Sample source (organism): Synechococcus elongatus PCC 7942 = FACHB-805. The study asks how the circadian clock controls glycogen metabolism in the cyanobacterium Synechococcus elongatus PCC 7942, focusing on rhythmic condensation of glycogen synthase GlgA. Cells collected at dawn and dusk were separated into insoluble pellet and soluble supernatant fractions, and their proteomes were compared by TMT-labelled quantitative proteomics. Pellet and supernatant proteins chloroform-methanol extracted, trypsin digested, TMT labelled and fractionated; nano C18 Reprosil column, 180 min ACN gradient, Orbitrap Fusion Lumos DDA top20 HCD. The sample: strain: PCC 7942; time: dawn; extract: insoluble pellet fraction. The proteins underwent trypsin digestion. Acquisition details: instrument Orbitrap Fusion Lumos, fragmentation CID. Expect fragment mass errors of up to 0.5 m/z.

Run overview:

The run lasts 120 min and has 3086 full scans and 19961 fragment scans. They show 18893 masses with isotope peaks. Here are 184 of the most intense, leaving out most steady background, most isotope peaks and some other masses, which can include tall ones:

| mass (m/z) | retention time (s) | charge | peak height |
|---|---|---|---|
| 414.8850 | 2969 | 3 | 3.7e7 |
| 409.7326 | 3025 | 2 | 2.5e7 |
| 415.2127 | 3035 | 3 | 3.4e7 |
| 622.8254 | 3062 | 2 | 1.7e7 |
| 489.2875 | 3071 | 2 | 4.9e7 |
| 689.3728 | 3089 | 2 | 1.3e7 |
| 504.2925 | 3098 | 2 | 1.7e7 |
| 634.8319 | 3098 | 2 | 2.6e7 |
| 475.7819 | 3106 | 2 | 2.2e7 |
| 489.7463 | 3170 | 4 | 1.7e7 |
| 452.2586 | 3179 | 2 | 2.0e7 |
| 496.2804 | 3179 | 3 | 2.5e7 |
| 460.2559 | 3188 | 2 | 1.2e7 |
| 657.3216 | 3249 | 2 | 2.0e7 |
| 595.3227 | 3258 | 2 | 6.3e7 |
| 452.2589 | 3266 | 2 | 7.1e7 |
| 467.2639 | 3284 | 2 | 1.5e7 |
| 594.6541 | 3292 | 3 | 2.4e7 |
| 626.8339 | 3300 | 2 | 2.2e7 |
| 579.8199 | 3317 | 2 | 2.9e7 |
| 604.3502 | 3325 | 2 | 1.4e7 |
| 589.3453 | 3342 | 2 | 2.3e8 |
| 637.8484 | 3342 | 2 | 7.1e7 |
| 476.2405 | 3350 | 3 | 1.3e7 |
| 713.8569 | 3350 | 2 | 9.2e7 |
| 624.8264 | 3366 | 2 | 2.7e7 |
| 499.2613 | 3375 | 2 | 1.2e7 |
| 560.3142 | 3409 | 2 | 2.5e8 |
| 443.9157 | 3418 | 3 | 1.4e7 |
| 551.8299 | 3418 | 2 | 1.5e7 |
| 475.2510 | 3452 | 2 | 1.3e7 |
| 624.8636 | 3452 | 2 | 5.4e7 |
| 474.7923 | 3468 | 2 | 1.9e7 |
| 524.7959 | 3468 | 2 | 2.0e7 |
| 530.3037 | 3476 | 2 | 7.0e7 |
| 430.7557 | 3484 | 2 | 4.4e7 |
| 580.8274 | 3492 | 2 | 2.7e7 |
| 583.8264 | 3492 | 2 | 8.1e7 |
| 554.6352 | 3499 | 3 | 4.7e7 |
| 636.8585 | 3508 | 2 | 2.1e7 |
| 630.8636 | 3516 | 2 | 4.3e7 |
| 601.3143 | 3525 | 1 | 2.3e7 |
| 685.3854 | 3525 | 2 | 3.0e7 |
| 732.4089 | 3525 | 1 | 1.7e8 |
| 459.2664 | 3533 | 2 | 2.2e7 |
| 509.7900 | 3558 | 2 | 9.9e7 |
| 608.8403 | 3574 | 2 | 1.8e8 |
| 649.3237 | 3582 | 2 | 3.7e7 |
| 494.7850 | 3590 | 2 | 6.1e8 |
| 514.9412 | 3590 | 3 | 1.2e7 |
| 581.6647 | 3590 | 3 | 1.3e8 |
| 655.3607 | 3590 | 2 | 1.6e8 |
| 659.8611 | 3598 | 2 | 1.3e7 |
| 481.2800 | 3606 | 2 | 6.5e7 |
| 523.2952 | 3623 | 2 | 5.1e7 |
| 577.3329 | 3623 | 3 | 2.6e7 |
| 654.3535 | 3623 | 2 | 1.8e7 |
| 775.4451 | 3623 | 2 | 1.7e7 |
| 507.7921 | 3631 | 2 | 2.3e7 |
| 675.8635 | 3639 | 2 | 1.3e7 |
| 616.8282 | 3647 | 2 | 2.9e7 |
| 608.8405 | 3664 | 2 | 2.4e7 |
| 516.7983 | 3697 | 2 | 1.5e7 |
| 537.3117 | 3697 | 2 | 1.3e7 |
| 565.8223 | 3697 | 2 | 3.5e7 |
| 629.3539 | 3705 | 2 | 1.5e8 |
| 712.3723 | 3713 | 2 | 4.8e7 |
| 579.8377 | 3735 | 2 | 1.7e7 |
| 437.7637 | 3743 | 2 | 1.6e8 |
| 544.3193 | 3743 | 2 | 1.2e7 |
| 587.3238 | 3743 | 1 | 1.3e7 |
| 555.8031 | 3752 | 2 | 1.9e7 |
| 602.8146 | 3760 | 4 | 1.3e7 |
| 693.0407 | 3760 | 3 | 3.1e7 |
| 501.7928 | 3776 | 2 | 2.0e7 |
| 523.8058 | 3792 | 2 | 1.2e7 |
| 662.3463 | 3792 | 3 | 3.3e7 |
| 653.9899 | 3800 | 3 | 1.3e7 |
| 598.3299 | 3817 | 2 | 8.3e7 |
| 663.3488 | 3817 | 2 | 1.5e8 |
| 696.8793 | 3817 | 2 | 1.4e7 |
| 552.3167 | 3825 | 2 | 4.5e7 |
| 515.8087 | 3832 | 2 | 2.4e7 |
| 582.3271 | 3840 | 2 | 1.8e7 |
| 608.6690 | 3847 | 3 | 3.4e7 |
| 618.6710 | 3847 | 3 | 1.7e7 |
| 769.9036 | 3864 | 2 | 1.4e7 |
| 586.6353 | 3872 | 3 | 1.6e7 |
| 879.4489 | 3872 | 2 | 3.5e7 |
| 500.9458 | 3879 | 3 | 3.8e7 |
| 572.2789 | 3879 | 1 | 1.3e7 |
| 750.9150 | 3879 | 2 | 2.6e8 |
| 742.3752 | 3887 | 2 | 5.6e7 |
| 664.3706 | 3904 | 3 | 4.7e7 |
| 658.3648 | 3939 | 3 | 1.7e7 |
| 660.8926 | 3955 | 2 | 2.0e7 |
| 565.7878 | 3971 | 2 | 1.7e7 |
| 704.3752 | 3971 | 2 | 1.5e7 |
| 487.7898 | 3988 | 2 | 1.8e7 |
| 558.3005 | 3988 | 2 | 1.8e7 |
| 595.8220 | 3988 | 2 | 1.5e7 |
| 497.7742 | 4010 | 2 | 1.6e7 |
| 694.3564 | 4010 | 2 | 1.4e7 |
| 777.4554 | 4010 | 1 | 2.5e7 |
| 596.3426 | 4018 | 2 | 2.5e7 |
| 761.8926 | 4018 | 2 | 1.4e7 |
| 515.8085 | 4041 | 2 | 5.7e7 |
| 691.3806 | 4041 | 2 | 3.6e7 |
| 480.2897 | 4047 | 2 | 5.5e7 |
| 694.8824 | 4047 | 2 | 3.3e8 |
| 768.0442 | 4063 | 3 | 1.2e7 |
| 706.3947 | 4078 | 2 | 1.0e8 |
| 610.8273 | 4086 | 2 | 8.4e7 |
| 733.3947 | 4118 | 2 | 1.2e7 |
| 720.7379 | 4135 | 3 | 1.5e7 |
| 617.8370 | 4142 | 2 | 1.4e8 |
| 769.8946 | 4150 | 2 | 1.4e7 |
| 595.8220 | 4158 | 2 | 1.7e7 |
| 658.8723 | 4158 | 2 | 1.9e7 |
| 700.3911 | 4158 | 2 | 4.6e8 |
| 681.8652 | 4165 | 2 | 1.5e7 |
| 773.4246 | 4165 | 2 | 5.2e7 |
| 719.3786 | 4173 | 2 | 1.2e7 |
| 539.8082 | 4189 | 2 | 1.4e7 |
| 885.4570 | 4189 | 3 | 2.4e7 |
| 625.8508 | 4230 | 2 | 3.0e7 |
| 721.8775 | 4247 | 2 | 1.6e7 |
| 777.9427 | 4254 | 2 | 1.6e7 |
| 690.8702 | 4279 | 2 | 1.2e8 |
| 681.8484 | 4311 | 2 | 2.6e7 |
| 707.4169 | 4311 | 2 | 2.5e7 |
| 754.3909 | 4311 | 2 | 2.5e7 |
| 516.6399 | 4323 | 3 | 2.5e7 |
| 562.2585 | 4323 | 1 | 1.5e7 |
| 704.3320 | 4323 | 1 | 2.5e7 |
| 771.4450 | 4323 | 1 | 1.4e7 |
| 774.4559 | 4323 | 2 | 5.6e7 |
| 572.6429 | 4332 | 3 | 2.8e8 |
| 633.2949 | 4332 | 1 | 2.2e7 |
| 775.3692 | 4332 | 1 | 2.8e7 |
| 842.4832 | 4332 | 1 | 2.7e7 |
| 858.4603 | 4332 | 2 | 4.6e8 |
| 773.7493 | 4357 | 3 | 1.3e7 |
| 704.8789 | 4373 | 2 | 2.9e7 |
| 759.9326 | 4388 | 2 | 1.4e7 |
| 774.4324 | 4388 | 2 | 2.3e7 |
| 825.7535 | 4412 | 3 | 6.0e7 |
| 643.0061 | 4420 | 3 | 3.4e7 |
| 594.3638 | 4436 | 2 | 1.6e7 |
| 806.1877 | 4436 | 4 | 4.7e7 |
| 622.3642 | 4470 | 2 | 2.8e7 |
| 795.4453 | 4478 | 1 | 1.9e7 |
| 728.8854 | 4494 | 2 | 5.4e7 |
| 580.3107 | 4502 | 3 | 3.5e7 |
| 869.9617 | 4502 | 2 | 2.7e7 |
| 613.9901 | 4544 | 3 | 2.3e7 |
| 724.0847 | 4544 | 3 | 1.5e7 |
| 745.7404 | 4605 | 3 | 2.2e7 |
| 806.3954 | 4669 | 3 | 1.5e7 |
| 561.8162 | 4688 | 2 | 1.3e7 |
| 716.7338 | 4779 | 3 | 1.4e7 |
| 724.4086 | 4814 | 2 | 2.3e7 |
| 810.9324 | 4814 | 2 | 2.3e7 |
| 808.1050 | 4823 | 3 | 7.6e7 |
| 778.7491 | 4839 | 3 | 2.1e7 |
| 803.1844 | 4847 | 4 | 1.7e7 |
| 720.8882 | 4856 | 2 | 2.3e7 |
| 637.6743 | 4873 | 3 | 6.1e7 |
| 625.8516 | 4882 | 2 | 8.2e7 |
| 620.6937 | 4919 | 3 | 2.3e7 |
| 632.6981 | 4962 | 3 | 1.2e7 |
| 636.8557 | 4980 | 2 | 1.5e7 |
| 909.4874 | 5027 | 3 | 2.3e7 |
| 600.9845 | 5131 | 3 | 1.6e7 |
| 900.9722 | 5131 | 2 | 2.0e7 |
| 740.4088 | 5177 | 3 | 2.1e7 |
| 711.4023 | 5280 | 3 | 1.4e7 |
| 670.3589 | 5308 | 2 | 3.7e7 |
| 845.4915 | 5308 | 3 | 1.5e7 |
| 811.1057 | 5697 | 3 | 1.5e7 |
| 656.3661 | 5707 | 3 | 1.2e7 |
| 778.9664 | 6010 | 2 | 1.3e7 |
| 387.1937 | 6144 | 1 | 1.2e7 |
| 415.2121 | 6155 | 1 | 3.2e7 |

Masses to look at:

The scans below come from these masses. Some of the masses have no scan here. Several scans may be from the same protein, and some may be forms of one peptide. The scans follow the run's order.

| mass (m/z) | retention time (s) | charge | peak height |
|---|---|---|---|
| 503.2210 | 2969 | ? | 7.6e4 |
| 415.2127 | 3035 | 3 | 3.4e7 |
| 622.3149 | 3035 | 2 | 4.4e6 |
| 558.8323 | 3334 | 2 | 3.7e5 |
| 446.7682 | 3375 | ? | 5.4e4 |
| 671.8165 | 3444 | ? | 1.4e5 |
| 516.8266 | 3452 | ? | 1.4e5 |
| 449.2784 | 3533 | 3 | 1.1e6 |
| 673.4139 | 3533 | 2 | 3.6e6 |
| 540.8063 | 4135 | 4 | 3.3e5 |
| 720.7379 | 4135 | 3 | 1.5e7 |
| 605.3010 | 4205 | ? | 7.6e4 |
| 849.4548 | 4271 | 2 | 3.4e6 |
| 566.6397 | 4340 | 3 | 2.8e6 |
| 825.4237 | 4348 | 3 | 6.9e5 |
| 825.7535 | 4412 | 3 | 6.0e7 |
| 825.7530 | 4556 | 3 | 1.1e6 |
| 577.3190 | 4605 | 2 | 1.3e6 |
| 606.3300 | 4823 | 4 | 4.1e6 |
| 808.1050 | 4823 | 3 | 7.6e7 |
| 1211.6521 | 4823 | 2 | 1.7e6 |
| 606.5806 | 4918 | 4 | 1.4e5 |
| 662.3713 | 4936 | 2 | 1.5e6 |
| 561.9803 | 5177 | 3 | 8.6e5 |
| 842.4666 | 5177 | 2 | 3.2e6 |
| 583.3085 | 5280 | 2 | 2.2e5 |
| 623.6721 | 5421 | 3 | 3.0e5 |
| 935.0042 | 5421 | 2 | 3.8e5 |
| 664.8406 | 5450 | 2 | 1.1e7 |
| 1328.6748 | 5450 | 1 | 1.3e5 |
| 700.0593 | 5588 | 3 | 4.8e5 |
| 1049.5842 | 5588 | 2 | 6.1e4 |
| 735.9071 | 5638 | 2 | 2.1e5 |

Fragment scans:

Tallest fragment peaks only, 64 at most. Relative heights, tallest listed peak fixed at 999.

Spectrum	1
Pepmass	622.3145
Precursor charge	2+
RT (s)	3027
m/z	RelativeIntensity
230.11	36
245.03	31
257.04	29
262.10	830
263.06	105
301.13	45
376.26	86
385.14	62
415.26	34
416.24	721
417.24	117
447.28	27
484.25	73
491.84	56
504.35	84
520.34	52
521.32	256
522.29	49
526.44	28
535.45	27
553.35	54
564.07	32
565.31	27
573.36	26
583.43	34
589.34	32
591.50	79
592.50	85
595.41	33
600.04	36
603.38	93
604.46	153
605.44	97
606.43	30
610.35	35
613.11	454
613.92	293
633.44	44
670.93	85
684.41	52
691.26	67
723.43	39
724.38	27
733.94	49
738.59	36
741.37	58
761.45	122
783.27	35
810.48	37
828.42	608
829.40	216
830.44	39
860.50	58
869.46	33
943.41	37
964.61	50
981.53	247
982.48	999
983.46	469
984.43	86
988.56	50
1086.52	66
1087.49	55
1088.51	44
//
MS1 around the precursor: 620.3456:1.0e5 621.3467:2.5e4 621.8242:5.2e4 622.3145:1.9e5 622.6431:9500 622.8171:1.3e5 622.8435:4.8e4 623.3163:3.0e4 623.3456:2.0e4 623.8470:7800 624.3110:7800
Sequence: (+229.16)-AN(+0.98)HGLSGDSR
Match probability: 0.99
Could also be: none close
Fragment assignments:
982.48,b8
262.10,y2
416.24,b2
828.42,y8
983.46,b8 iso1
613.11,precursor-18^2+
521.32,y5
829.40,y8 iso1
417.24,b2 iso1
691.26,y7
553.35,b3
522.29,y5 iso1
301.13,b1
723.43,b5
943.41,y9
610.35,b4
245.03,y2-17

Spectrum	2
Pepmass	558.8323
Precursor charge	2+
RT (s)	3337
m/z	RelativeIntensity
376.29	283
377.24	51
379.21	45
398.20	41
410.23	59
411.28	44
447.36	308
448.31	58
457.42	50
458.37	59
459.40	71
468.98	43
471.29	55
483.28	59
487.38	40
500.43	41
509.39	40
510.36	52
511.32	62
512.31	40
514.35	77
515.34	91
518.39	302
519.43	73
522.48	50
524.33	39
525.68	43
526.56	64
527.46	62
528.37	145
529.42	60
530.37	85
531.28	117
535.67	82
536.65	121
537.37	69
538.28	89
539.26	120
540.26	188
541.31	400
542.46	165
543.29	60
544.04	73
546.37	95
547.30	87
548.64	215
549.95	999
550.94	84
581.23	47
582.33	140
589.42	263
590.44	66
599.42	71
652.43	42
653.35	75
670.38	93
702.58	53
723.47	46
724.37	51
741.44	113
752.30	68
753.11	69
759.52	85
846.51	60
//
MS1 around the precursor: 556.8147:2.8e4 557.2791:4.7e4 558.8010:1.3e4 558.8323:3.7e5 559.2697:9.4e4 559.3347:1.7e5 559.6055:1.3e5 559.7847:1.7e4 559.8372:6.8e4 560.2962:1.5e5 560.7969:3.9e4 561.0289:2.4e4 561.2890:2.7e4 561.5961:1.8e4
Sequence: QAASGLAAAK(+229.16)
Match probability: 0.99
Could also be: none close
Fragment assignments:
549.95,precursor-18^2+
447.36,y2
518.39,y3
376.29,y1
589.42,y4
528.37,b6
582.33,b7-17
741.44,b9
670.38,b8
759.52,y6
653.35,b8-17
519.43,y3 iso1
599.42,b7
590.44,y4 iso1
511.32,b6-17
846.51,y7
529.42,b6 iso1
448.31,y2 iso1
702.58,y5
510.36,b6-18
377.24,y1 iso1
724.37,b9-17
723.47,b9-18
652.43,b8-18
398.20,b5-17

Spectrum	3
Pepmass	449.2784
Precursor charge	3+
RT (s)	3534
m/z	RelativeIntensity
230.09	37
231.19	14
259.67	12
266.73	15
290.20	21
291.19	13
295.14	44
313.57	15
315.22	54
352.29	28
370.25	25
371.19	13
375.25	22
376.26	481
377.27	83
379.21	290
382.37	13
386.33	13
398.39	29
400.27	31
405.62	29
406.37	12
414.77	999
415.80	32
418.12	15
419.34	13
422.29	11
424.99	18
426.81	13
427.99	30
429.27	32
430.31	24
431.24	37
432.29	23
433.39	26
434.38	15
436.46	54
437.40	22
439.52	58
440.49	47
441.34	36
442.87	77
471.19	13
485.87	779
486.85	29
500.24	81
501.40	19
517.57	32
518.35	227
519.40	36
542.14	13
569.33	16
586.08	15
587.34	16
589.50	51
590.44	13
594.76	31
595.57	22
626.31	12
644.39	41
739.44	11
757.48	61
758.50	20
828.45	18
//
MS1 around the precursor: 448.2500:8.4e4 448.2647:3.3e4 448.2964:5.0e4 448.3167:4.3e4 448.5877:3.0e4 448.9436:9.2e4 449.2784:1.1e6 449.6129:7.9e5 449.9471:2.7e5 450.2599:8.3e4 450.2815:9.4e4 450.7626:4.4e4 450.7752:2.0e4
Against scan 2, the neutral mass is about 229.16 Da heavier. The peaks in common include scan 2's y1, y3 and y4. Shifted by that mass: that scan's b6 to 757.48.
Sequence: (+229.16)-QAASGLAAAK(+229.16)
Match probability: 0.99
Could also be: none close
Fragment assignments:
414.77,b7^2+
485.87,b9^2+
376.26,y1
379.21,b6^2+
518.35,y3
377.27,y1 iso1
500.24,b3
757.48,b6
589.50,y4
644.39,b5
519.40,y3 iso1
758.50,b6 iso1
501.40,b3 iso1
590.44,y4 iso1

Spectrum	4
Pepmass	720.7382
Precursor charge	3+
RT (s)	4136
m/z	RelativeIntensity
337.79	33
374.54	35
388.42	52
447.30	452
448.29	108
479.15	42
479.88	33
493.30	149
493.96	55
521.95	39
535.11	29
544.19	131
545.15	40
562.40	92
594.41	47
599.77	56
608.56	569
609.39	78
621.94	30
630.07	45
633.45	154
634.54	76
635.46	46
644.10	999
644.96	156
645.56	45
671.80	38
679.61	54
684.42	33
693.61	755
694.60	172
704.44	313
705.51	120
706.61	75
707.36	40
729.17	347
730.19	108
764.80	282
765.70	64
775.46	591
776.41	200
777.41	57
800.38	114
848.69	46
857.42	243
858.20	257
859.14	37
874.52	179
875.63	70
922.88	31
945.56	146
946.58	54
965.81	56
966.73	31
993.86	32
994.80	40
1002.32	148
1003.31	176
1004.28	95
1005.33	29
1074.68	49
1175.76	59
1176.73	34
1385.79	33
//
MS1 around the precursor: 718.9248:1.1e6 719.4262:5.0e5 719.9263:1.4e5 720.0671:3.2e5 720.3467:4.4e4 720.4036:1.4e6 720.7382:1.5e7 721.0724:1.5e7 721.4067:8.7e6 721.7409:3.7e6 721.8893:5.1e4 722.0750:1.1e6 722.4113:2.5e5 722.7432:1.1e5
Sequence: (+229.16)-SK(+229.16)TPLTEAVAAADSQGR
Match probability: 0.99
Could also be: none close
Fragment assignments:
644.10,b8^2+
693.61,y14^2+ or b9^2+
775.46,y8
608.56,b7^2+
447.30,y4
729.17,b10^2+
704.44,y7
764.80,b11^2+
857.42,b13^2+ or y9-17
776.41,y8 iso1
874.52,y9
633.45,y6
493.30,b5^2+
945.56,y10
544.19,b6^2+
705.51,y7 iso1
800.38,b12^2+
448.29,y4 iso1
562.40,y5
634.54,y6 iso1
875.63,y9 iso1
1175.76,y12
946.58,y10 iso1
1074.68,y11
848.69,b13-18^2+
1176.73,y12 iso1
1385.79,y14
337.79,b2^2+
993.86,b16^2+

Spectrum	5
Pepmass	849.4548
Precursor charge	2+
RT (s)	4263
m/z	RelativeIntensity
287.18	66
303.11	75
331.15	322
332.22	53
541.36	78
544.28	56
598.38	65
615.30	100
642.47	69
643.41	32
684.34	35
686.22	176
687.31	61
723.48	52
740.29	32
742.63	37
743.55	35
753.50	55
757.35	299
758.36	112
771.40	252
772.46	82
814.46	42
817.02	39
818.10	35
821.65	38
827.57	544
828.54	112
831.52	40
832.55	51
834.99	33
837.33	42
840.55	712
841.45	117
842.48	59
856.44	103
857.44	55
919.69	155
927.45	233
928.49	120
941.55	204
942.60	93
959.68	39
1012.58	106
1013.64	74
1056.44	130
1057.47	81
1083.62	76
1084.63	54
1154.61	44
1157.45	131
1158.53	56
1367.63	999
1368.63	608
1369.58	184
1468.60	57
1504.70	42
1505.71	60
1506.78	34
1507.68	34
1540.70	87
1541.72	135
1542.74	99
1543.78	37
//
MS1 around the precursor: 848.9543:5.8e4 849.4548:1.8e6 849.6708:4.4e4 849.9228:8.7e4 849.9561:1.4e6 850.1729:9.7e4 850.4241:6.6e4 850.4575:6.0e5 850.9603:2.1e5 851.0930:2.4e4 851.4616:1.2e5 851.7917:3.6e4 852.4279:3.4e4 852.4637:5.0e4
Sequence: (+229.16)-TPLTEAVAAAD(-18.01)SQGR
Match probability: 0.50
Could also be: (+229.16)-TPLTEAVAAADS(-18.01)QGR (0.35)
Fragment assignments, taking the likeliest candidate:
1367.63,y14
840.55,precursor-18^2+
1368.63,y14 iso1
331.15,b1
757.35,y8
771.40,b5
927.45,y10
941.55,b7
686.22,y7
1157.45,y12
1056.44,y11
928.49,y10 iso1
758.36,y8 iso1
1012.58,b8
856.44,y9
615.30,y6
942.60,b7 iso1
772.46,b5 iso1
1057.47,y11 iso1
541.36,b3
1083.62,b9
303.11,a1
1013.64,b8 iso1
642.47,b4
687.31,y7 iso1
1505.71,b14-18
842.48,b6
1158.53,y12 iso1
544.28,y5
857.44,y9 iso1
753.50,b5-18
1084.63,b9 iso1
1154.61,b10
814.46,a6
684.34,y14^2+
740.29,y8-17
643.41,b4 iso1

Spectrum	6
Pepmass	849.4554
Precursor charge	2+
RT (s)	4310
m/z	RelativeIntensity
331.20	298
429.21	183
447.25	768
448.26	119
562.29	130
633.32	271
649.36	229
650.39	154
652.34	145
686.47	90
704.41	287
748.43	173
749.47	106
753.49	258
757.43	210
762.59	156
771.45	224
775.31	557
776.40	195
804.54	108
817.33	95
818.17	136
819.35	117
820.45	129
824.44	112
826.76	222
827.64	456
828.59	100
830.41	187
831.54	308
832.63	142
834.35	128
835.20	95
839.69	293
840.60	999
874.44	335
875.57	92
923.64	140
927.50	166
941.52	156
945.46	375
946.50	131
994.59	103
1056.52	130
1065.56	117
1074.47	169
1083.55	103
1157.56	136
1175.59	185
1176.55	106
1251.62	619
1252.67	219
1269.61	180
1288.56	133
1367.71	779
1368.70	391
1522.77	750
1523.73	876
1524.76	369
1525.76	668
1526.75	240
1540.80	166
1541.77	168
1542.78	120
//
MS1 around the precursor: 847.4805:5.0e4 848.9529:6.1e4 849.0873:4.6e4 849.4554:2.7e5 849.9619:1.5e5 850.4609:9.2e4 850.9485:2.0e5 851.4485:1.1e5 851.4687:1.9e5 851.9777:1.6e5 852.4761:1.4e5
Sequence: unknown

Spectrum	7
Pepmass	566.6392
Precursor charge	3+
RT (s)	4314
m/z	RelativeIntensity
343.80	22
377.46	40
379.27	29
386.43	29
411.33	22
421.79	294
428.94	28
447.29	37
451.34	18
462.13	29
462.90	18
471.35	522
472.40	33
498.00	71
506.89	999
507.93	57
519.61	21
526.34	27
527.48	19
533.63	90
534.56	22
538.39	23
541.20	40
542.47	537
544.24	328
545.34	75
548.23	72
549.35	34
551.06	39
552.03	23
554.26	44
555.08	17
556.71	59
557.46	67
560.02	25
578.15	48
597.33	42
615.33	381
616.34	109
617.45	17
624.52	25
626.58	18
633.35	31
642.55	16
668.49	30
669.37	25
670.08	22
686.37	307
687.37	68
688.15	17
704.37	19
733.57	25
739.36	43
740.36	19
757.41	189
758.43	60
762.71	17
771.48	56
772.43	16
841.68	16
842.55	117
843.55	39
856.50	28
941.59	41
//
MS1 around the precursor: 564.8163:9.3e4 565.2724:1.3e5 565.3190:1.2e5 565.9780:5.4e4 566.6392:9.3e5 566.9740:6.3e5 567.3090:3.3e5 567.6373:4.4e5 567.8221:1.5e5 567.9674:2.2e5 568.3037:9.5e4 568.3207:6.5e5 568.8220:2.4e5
Sequence: no peptide assigned

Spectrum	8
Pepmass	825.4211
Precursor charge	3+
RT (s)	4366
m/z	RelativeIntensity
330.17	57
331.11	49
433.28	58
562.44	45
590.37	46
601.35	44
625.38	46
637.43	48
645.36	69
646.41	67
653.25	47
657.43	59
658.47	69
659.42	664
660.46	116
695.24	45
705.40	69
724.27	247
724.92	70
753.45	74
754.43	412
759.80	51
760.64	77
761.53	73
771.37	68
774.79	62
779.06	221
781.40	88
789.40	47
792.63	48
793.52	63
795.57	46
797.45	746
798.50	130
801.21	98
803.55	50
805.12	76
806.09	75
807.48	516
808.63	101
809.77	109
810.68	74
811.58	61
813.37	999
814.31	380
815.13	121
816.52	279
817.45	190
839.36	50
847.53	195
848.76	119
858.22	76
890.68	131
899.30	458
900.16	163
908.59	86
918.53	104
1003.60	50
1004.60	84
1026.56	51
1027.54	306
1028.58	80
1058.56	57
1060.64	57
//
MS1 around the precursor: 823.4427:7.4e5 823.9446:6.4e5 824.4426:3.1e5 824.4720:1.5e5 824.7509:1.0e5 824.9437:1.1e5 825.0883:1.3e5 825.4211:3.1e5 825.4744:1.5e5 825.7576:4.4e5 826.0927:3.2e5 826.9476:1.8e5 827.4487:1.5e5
Sequence: (+229.16)-FPYTTSTPGNNFASTPEGK(+229.16)
Match probability: 0.99
Could also be: none close
Fragment assignments:
659.42,y4
1027.54,b7
724.27,y12^2+
779.06,b12^2+
847.53,y6
660.46,y4 iso1
918.53,y7
908.59,b15^2+ or b6-18
1028.58,b7 iso1
760.64,y5
705.40,b11^2+
433.28,y2
839.36,b5
637.43,b3
590.37,y9^2+
562.44,y3

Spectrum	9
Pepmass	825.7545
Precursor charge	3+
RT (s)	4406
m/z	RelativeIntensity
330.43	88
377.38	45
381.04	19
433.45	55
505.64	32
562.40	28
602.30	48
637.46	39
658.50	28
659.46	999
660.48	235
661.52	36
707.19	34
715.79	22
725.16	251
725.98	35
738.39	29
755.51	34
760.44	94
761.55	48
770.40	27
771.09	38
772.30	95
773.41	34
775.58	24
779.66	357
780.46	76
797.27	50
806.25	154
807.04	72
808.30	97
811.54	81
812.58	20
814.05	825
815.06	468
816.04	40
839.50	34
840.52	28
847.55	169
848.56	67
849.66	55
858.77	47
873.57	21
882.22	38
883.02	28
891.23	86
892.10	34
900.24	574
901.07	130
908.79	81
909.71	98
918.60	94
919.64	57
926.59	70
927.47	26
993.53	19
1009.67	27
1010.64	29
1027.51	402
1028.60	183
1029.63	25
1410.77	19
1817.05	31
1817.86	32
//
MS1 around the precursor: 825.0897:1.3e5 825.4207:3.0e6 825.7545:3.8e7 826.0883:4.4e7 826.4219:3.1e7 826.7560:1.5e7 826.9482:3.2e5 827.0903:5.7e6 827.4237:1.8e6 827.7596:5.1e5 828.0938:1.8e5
Compared with scan 8, this peptide measures about 1.00 Da heavier. Recurring here: that scan's b5, b7, y2, y3, y4, y5, y6 and y7.
Sequence: (+229.16)-FPYTTSTPGN(+0.98)NFASTPEGK(+229.16)
Match probability: 0.60
Could also be: (+229.16)-FPYTTSTPGNN(+0.98)FASTPEGK(+229.16) (0.35)
Fragment assignments, taking the likeliest candidate:
659.46,y4
900.24,b15-18^2+
1027.51,b7
779.66,b12^2+
725.16,y12^2+
660.48,y4 iso1
1028.60,b7 iso1
847.55,y6
806.25,b13-18^2+
760.44,y5
918.60,y7
330.43,y4^2+
811.54,a5
908.79,b15^2+
926.59,b6
848.56,y6 iso1
919.64,y7 iso1
433.45,y2
761.55,y5 iso1
377.38,b1
637.46,b3
839.50,b5
1817.86,b15 iso1
1817.05,b15
738.39,b4
562.40,y3
1009.67,b7-18
770.40,b12-18^2+
927.47,b6 iso1
775.58,y13^2+
1410.77,b11

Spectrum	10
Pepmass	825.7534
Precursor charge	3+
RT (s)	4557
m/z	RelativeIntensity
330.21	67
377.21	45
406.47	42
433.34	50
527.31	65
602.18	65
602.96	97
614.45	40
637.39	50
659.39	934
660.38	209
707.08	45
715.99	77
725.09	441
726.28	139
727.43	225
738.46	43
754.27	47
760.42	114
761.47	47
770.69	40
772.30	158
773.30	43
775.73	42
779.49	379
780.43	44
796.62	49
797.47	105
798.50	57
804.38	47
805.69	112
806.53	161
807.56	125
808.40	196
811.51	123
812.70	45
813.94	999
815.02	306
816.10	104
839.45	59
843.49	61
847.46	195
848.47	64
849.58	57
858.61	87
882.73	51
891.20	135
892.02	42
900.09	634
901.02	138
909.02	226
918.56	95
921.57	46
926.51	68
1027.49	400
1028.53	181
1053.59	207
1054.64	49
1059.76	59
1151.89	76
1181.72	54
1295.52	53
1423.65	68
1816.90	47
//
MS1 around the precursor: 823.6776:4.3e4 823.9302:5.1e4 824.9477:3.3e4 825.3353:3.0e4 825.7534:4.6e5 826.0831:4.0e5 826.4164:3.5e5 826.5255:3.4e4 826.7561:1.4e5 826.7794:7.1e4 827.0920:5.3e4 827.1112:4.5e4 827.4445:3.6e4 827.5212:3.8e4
Compared with scan 8, the neutral mass is about 1.00 Da heavier. Recurring here: that scan's b5, b7, b12^2+, y2, y4, y5, y6 and y7.
Sequence: (+229.16)-FPYTTSTPGNN(+0.98)FASTPEGK(+229.16)
Match probability: 0.60
Could also be: (+229.16)-FPYTTSTPGN(+0.98)NFASTPEGK(+229.16) (0.35)
Fragment assignments, taking the likeliest candidate:
659.39,y4
900.09,b15-18^2+
725.09,y12^2+
1027.49,b7
779.49,b12^2+
909.02,b15^2+
660.38,y4 iso1
847.46,y6
1028.53,b7 iso1
811.51,a5
760.42,y5
918.56,y7
858.61,b14^2+
715.99,y12-18^2+
926.51,b6
330.21,y4^2+
848.47,y6 iso1
839.45,b5
1181.72,b9
1295.52,b10
637.39,b3
433.34,y2
1816.90,b15
761.47,y5 iso1
377.21,b1
738.46,b4
775.73,y13^2+

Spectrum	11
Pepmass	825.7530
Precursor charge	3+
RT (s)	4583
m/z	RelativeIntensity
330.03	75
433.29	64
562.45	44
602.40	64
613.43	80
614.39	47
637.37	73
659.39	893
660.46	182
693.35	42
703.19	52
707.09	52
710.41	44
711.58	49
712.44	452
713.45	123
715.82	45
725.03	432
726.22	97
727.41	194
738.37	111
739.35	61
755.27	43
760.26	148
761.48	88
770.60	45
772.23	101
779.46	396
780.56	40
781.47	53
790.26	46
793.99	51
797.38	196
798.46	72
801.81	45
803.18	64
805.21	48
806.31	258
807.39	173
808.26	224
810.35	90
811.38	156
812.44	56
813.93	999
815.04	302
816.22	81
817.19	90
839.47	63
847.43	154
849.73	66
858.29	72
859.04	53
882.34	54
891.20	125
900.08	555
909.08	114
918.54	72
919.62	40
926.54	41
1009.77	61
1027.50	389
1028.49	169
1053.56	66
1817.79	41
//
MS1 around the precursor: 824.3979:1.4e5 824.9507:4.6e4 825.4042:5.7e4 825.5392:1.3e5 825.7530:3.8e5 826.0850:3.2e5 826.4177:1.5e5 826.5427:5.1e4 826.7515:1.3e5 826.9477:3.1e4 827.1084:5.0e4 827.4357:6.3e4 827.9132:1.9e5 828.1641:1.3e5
Compared with scan 8, the neutral mass is about 1.00 Da heavier. The peaks in common include that scan's b7, b12^2+, y2, y3, y4, y5, y6 and y7.
Sequence: (+229.16)-FPYTTSTPGN(+0.98)NFASTPEGK(+229.16)
Match probability: 0.55
Could also be: (+229.16)-FPYTTSTPGNN(+0.98)FASTPEGK(+229.16) (0.40)
Fragment assignments, taking the likeliest candidate:
659.39,y4
900.08,b15-18^2+
725.03,y12^2+
779.46,b12^2+
1027.50,b7
806.31,b13-18^2+ or b13-17^2+
660.46,y4 iso1
1028.49,b7 iso1
811.38,a5
847.43,y6
760.26,y5
909.08,b15^2+
738.37,b4
810.35,y14-17^2+ or y14-18^2+
637.37,b3
858.29,b14^2+
918.54,y7
433.29,y2
839.47,b5
739.35,b4 iso1
715.82,y12-18^2+
710.41,a4
562.45,y3
926.54,b6
919.62,y7 iso1

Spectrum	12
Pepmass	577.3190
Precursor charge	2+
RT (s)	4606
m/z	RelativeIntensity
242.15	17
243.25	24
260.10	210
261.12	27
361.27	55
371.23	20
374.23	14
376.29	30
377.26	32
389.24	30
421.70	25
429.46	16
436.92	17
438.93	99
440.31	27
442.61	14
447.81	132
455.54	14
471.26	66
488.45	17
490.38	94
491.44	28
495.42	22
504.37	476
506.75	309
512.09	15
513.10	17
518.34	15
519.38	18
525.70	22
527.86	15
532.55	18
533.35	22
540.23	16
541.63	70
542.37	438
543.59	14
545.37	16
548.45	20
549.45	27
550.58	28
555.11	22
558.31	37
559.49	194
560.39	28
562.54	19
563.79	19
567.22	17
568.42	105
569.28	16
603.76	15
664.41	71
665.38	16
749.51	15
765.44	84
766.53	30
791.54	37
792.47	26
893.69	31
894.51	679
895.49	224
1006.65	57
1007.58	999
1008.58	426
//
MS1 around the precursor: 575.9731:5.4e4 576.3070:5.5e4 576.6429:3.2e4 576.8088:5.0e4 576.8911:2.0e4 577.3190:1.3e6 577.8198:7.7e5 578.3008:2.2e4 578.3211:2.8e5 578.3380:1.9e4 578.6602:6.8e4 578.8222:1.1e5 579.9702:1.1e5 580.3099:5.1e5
Sequence: (+229.16)-FLSSTELQ
Match probability: 0.99
Could also be: none close
Fragment assignments:
1007.58,b7
894.51,b6
1008.58,b7 iso1
895.49,b6 iso1
260.10,y2
559.49,b3-18
568.42,precursor-18^2+
490.38,b2 or y4
765.44,b5
377.26,b1
389.24,y3
766.53,b5 iso1
560.39,b3-18 iso1
549.45,a3
243.25,y2-17
371.23,y3-18

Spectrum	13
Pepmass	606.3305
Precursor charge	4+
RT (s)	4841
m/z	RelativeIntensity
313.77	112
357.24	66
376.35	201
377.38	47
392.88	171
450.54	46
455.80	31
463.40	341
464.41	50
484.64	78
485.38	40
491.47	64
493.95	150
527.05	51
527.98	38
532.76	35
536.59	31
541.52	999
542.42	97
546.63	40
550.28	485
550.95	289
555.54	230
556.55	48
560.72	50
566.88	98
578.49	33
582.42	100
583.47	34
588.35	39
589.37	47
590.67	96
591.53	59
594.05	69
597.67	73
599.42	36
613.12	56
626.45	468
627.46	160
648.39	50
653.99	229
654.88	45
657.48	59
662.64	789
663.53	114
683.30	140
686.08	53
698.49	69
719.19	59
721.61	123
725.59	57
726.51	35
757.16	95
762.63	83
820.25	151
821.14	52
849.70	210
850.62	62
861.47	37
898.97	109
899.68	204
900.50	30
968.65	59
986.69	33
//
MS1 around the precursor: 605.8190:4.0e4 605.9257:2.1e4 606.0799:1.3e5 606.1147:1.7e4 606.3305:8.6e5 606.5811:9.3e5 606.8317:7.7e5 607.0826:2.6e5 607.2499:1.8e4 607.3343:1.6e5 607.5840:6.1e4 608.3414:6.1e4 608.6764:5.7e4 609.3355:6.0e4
Sequence: (+229.16)-ALANNADSLVN(+0.98)GAANAVYSK(+229.16)
Match probability: 0.95
Could also be: none close
Fragment assignments:
662.64,y11^2+
550.28,b9^2+
626.45,y3
463.40,y2
555.54,y9^2+
849.70,b16^2+
376.35,y1
392.88,b6^2+
627.46,y3 iso1
820.25,y14^2+
493.95,b8^2+
721.61,b13^2+
313.77,y3^2+
898.97,b17^2+
582.42,b4-17
757.16,b14^2+
762.63,y13^2+
968.65,b8-18
719.19,y12^2+
725.59,y4
613.12,y10^2+
464.41,y2 iso1
377.38,y1 iso1
485.38,b3
599.42,b4
726.51,y4 iso1
583.47,b4-17 iso1
986.69,b8

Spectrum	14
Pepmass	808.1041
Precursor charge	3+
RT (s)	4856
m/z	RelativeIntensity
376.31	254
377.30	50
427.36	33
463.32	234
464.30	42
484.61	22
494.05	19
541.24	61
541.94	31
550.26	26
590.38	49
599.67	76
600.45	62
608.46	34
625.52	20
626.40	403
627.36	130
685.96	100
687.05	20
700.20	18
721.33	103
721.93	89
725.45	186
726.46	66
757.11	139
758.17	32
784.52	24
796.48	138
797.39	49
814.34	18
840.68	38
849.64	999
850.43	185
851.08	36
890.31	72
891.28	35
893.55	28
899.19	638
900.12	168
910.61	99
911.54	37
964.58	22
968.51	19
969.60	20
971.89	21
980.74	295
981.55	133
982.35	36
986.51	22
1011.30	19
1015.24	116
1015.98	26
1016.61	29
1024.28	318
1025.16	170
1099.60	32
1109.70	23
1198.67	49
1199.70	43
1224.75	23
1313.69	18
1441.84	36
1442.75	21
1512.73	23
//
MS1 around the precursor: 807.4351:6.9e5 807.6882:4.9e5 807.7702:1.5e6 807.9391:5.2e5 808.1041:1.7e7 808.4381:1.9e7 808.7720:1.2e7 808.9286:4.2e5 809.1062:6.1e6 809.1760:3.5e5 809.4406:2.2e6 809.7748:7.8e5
The same neutral mass as scan 13, in a different charge state and at about the same time. The peaks in common include that scan's b13^2+, b14^2+, b16^2+, b17^2+, y1, y2, y3 and y4.
Sequence: (+229.16)-ALANNADSLVN(+0.98)GAANAVYSK(+229.16)
Match probability: 0.95
Could also be: none close
Fragment assignments:
849.64,b16^2+
899.19,b17^2+
626.40,y3
1024.28,b19^2+
980.74,b18^2+
376.31,y1
463.32,y2
725.45,y4
757.11,b14^2+
796.48,y5
981.55,y7
627.36,y3 iso1
1015.24,b19-18^2+
721.33,b13^2+
685.96,b12^2+
910.61,y6
726.46,y4 iso1
377.30,y1 iso1
1198.67,b10
797.39,y5 iso1
1199.70,b10 iso1
464.30,y2 iso1
911.54,y6 iso1
1441.84,b13
608.46,y3-18
1099.60,b9
893.55,y6-17
784.52,b6
1109.70,y9
1512.73,b14
1224.75,y10
986.51,b8
964.58,y7-17
1442.75,b13 iso1
1313.69,b11

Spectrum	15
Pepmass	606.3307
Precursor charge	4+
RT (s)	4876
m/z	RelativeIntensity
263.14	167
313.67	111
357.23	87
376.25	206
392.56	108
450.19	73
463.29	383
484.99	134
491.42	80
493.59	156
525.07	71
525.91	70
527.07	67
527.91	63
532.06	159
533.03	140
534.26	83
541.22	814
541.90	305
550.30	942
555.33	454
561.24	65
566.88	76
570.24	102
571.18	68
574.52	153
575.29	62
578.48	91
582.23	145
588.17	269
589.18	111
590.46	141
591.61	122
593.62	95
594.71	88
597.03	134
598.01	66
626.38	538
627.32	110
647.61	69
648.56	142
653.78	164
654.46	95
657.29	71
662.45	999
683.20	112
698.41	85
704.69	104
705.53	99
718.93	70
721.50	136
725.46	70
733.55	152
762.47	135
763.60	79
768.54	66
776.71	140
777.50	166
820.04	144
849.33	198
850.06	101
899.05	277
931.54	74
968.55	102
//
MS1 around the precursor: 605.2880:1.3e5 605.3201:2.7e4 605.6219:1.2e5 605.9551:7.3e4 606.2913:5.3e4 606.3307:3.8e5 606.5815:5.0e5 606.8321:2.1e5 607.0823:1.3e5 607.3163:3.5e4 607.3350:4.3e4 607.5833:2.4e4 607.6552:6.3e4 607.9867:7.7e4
Same precursor as scan 13. Recurring here: that scan's y2, y3, y4, y9^2+, y11^2+, y12^2+, y13^2+ and y14^2+.
Sequence: (+229.16)-ALANNADSLVN(+0.98)GAANAVYSK(+229.16)
Match probability: 0.95
Could also be: none close
Fragment assignments:
662.45,y11^2+
550.30,b9^2+
626.38,y3
555.33,y9^2+
463.29,y2
899.05,b17^2+
376.25,y1
849.33,b16^2+
582.23,b4-17
820.04,y14^2+
648.56,b11-18^2+
721.50,b13^2+
762.47,y13^2+
627.32,y3 iso1
968.55,b8-18
491.42,y7^2+
657.29,b11^2+
725.46,y4
718.93,y12^2+

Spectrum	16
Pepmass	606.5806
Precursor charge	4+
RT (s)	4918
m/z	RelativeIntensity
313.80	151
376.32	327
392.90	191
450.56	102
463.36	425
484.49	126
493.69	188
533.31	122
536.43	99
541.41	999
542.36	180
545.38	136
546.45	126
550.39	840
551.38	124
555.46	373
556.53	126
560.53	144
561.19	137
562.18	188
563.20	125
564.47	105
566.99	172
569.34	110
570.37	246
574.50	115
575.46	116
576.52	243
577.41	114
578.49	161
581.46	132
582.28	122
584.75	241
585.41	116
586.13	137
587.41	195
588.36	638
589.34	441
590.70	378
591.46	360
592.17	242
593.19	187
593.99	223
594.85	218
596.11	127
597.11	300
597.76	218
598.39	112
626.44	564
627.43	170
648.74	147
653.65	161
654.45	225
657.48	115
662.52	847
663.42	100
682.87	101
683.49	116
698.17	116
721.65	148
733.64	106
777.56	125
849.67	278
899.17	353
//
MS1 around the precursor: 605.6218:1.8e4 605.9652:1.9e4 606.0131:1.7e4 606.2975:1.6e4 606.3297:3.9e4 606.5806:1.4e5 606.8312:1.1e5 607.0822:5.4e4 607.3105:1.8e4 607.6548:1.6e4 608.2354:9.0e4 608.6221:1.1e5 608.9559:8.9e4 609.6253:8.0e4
Sequence: (+229.16)-ALANNADSLVN(+0.98)GAANAVYSK(+229.16) isolated at M+1
Match probability: 0.30
Could also be: none close
Fragment assignments:
662.52,y11^2+
626.44,y3
463.36,y2
555.46,y9^2+
899.17,b17^2+
376.32,y1
849.67,b16^2+
627.43,y3 iso1
721.65,b13^2+
657.48,b11^2+

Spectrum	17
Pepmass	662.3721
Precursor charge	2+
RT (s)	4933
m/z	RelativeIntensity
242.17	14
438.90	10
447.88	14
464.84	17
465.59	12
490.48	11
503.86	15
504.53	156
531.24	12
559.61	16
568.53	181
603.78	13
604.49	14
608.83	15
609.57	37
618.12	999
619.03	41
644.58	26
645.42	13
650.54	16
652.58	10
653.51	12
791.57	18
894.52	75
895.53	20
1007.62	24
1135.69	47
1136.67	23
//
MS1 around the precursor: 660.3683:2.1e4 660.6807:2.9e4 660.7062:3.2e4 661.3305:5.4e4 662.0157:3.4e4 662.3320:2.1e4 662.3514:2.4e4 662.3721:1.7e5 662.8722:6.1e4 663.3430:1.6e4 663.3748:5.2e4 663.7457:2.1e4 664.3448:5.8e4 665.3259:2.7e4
Sequence: (+229.16)-FLSSTELQVA
Match probability: 0.90
Could also be: none close
Fragment assignments:
568.53,b8^2+
504.53,b7^2+
894.52,b6
1135.69,b8
1007.62,b7
1136.67,b8 iso1
895.53,b6 iso1

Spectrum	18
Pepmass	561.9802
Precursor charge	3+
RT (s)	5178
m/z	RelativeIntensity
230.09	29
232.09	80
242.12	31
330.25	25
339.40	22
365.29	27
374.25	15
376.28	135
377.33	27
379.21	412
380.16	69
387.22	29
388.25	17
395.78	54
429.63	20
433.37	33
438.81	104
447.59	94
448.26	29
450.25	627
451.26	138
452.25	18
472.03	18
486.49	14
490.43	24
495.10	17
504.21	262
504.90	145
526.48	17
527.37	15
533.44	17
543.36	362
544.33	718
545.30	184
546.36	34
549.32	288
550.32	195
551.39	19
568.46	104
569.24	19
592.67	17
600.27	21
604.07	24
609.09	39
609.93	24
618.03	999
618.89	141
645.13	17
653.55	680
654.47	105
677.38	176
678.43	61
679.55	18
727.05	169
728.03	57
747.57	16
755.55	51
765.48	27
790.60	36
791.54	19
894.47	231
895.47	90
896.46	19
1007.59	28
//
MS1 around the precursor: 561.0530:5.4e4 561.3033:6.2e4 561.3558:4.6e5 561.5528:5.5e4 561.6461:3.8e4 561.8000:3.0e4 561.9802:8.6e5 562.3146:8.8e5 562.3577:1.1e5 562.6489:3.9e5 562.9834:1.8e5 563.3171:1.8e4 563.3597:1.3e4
Against scan 17, the neutral mass is about 360.19 Da heavier. Recurring here: that scan's b6, b7, b7^2+ and b8^2+.
Sequence: (+229.16)-FLSSTELQVAFGR
Match probability: 0.99
Could also be: none close
Fragment assignments:
618.03,b9^2+
653.55,b10^2+
450.25,y4
379.21,y3
549.32,y5
504.21,b7^2+
894.47,b6
677.38,y6
727.05,b11^2+
451.26,y4 iso1
568.46,b8^2+
438.81,b6-18^2+
447.59,b6^2+
895.47,b6 iso1
232.09,y2
380.16,y3 iso1
678.43,y6 iso1
395.78,y7^2+
755.55,b12^2+
790.60,y7
1007.59,b7
765.48,b5
490.43,b2
339.40,y6^2+
791.54,y7 iso1

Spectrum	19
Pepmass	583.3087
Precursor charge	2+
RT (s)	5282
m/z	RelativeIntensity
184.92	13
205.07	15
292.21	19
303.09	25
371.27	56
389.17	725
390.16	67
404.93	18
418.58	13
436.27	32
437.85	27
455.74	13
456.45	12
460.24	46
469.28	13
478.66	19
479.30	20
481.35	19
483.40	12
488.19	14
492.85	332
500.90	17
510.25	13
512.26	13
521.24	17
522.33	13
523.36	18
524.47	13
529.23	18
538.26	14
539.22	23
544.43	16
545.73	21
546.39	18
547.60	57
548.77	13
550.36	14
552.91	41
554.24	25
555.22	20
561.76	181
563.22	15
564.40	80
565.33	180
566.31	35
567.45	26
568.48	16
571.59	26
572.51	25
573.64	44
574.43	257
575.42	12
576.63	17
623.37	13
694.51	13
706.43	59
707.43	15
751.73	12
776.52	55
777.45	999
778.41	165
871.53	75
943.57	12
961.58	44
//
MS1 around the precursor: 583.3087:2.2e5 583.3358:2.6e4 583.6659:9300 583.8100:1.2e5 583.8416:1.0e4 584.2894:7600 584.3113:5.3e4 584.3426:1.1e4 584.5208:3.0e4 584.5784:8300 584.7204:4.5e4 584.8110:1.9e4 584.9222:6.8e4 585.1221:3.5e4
Sequence: (+229.16)-TFDLAPSW
Match probability: 0.99
Could also be: none close
Fragment assignments:
777.45,b5
389.17,y3
574.43,precursor-18^2+
565.33,a3
778.41,b5 iso1
390.16,y3 iso1
706.43,b4
371.27,y3-18
961.58,b7
707.43,b4 iso1

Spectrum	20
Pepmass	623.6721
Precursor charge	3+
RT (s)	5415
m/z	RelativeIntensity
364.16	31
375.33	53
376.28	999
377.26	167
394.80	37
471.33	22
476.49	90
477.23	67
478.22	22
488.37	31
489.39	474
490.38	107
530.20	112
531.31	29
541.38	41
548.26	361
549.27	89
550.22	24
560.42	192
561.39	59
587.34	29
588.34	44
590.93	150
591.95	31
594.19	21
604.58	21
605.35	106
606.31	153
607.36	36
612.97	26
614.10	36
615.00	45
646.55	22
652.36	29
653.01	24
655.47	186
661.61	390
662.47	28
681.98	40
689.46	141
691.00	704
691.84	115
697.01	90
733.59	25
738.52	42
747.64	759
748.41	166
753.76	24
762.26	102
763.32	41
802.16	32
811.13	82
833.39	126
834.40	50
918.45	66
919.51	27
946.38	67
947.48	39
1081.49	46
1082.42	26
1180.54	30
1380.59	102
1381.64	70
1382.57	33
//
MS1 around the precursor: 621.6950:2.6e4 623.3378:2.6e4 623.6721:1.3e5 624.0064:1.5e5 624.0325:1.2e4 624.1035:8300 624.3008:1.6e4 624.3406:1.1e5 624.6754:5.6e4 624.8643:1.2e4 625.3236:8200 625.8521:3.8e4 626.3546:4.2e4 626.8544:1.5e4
Sequence: TFDLAPSWYVEALK(+229.16)
Match probability: 0.99
Could also be: none close
Fragment assignments:
376.28,y1
747.64,b13^2+
691.00,b12^2+
489.39,y2
661.61,y9^2+
548.26,b5
560.42,y3
655.47,b11^2+
377.26,y1 iso1
590.93,b10^2+
689.46,y4
530.20,b5-18
490.38,y2 iso1
1380.59,b12
476.49,y6^2+
697.01,y10^2+
549.27,b5 iso1
811.13,y12^2+
1381.64,b12 iso1
477.23,b4
918.45,b8
561.39,y3 iso1
1081.49,b9
738.52,b13-18^2+
541.38,b9^2+
394.80,y5^2+
364.16,b3
1180.54,b10
531.31,b5-18 iso1
919.51,b8 iso1
1082.42,b9 iso1
612.97,y8^2+
471.33,y2-18
478.22,b4 iso1

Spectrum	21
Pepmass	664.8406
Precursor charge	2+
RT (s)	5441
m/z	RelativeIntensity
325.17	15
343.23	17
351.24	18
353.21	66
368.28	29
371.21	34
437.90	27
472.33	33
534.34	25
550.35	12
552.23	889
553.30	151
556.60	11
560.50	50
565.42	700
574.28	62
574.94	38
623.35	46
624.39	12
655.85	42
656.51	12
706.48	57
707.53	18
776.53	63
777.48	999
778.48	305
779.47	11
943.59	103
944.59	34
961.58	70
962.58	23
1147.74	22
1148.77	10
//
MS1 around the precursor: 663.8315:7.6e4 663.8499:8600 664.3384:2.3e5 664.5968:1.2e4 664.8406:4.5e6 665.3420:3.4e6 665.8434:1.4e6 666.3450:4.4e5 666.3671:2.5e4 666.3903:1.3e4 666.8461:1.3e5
Compared with scan 19, the neutral mass is about 163.06 Da heavier. Shared peaks include scan 19's b4, b5 and b7. Shifted by that mass: that scan's y3 to 552.23 (y4 here).
Sequence: (+229.16)-TFDLAPSWY
Match probability: 0.99
Could also be: none close
Fragment assignments:
777.48,b5
552.23,y4
565.42,a3
778.48,b5 iso1
553.30,y4 iso1
943.59,b7-18
961.58,b7
706.48,b4
623.35,y5
655.85,precursor-18^2+
368.28,y2
534.34,y4-18
962.58,b7 iso1
1147.74,b8
707.53,b4 iso1
624.39,y5 iso1
1148.77,b8 iso1

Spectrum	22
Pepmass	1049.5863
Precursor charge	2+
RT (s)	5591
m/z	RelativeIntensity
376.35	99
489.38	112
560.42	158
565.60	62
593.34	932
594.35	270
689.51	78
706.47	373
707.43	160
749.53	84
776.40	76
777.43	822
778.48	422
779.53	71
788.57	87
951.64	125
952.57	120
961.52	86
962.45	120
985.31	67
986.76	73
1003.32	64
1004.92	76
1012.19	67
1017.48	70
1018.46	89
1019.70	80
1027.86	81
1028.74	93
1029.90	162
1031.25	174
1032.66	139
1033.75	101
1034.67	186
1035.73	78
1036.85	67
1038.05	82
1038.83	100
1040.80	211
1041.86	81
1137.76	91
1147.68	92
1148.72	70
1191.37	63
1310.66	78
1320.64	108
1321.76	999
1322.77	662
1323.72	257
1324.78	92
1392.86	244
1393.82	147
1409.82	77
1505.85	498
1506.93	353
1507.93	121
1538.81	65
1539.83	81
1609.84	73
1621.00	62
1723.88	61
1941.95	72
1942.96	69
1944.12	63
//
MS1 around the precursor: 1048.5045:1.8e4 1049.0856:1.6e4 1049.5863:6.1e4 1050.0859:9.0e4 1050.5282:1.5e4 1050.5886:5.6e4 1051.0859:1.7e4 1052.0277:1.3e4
Against scan 20, this peptide measures about 229.16 Da heavier. The peaks in common include that scan's y1, y2, y3 and y4. Moved by the same mass: that scan's b3 to 593.34, b4 to 706.47, b5 to 777.43, b8 to 1147.68, b9 to 1310.66.
Sequence: (+229.16)-TFDLAPSWYVEALK(+229.16)
Match probability: 0.99
Could also be: none close
Fragment assignments:
1321.76,y9
593.34,b3
777.43,b5
1322.77,y9 iso1
1505.85,y11
778.48,b5 iso1
706.47,b4
1506.93,y11 iso1
594.35,b3 iso1
1392.86,y10
1040.80,precursor-18^2+
707.43,b4 iso1
560.42,y3
1393.82,y10 iso1
951.64,y6
489.38,y2
376.35,y1
1147.68,b8
1137.76,y7
788.57,y5
961.52,b7
749.53,a5
1310.66,b9
689.51,y4
1409.82,b10
1609.84,b12
1148.72,b8 iso1
1538.81,b11
1621.00,y12

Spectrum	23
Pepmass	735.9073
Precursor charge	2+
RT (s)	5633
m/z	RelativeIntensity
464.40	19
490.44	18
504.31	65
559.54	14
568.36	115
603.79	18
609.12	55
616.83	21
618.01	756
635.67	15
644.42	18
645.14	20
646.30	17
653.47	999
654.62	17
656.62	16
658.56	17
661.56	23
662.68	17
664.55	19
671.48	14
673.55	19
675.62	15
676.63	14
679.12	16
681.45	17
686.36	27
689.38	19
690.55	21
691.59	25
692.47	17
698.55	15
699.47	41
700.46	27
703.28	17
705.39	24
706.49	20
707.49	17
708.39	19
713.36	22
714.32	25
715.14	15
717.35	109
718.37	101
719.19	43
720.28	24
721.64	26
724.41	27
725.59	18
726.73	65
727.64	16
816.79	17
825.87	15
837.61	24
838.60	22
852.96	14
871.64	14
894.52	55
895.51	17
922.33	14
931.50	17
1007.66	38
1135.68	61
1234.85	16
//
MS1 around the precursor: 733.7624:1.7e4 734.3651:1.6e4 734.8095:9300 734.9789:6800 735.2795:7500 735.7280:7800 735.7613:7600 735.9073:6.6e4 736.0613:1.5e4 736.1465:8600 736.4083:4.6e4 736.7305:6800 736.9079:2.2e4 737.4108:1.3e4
Sequence: (+229.16)-FLSSTELQVAF
Match probability: 0.90
Could also be: none close
Fragment assignments:
1135.68,b8
1007.66,b7

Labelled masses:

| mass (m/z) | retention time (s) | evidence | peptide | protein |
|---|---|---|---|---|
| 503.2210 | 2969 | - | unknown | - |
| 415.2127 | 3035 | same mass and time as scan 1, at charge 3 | (+229.16)-AN(+0.98)HGLSGDSR | cpcA1 (or a close relative) |
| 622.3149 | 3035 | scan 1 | (+229.16)-AN(+0.98)HGLSGDSR | cpcA1 (or a close relative) |
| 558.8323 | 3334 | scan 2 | QAASGLAAAK(+229.16) | cpcA1 (or a close relative) |
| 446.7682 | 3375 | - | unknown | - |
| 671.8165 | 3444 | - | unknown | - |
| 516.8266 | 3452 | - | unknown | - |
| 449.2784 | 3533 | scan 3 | (+229.16)-QAASGLAAAK(+229.16) | cpcA1 (or a close relative) |
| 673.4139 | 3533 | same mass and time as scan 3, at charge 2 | (+229.16)-QAASGLAAAK(+229.16) | cpcA1 (or a close relative) |
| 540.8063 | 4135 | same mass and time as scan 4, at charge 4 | (+229.16)-SK(+229.16)TPLTEAVAAADSQGR | cpcA1 (or a close relative) |
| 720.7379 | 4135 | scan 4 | (+229.16)-SK(+229.16)TPLTEAVAAADSQGR | cpcA1 (or a close relative) |
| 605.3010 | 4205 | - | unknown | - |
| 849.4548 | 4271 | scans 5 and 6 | (+229.16)-TPLTEAVAAAD(-18.01)SQGR (site uncertain) | cpcA1 (or a close relative) |
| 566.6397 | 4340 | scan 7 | unknown | - |
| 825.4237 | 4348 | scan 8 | (+229.16)-FPYTTSTPGNNFASTPEGK(+229.16) | cpcA1 (or a close relative) |
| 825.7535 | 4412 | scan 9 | (+229.16)-FPYTTSTPGN(+0.98)NFASTPEGK(+229.16) (site uncertain) | cpcA1 (or a close relative) |
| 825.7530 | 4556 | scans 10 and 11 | (+229.16)-FPYTTSTPGNN(+0.98)FASTPEGK(+229.16) (site uncertain) | cpcA1 (or a close relative) |
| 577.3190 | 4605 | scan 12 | (+229.16)-FLSSTELQ | cpcA1 |
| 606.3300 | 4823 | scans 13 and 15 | (+229.16)-ALANNADSLVN(+0.98)GAANAVYSK(+229.16) | cpcA1 (or a close relative) |
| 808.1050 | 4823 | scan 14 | (+229.16)-ALANNADSLVN(+0.98)GAANAVYSK(+229.16) | cpcA1 (or a close relative) |
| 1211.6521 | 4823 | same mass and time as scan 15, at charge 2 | (+229.16)-ALANNADSLVN(+0.98)GAANAVYSK(+229.16) | cpcA1 (or a close relative) |
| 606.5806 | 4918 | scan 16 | (+229.16)-ALANNADSLVN(+0.98)GAANAVYSK(+229.16) isolated at M+1 (only a guess) | cpcA1 (or a close relative), if the peptide is right |
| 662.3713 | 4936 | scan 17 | (+229.16)-FLSSTELQVA | cpcA1 |
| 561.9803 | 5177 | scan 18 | (+229.16)-FLSSTELQVAFGR | cpcA1 |
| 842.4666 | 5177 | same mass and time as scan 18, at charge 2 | (+229.16)-FLSSTELQVAFGR | cpcA1 |
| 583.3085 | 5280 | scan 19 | (+229.16)-TFDLAPSW | cpcA1 (or a close relative) |
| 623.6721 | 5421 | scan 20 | TFDLAPSWYVEALK(+229.16) | cpcA1 (or a close relative) |
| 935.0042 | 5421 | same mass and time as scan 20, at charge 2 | TFDLAPSWYVEALK(+229.16) | cpcA1 (or a close relative) |
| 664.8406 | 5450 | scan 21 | (+229.16)-TFDLAPSWY | cpcA1 (or a close relative) |
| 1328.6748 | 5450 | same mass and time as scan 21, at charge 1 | (+229.16)-TFDLAPSWY | cpcA1 (or a close relative) |
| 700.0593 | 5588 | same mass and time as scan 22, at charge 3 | (+229.16)-TFDLAPSWYVEALK(+229.16) | cpcA1 (or a close relative) |
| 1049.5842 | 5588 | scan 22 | (+229.16)-TFDLAPSWYVEALK(+229.16) | cpcA1 (or a close relative) |
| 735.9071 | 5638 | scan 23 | (+229.16)-FLSSTELQVAF | cpcA1 |

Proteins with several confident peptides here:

- Scans 1, 2, 3, 4, 5, 8, 9, 10, 11, 12, 13, 14, 15, 17, 18, 19, 20, 21, 22 and 23: 13 peptides of C-phycocyanin alpha subunit (cpcA1, P13530). These scans cover residues 2-31, 34-82, 122-135 and 139-148 of its 163 residues. 9 of the peptides could also come from a close relative. Scan 16 may belong here too.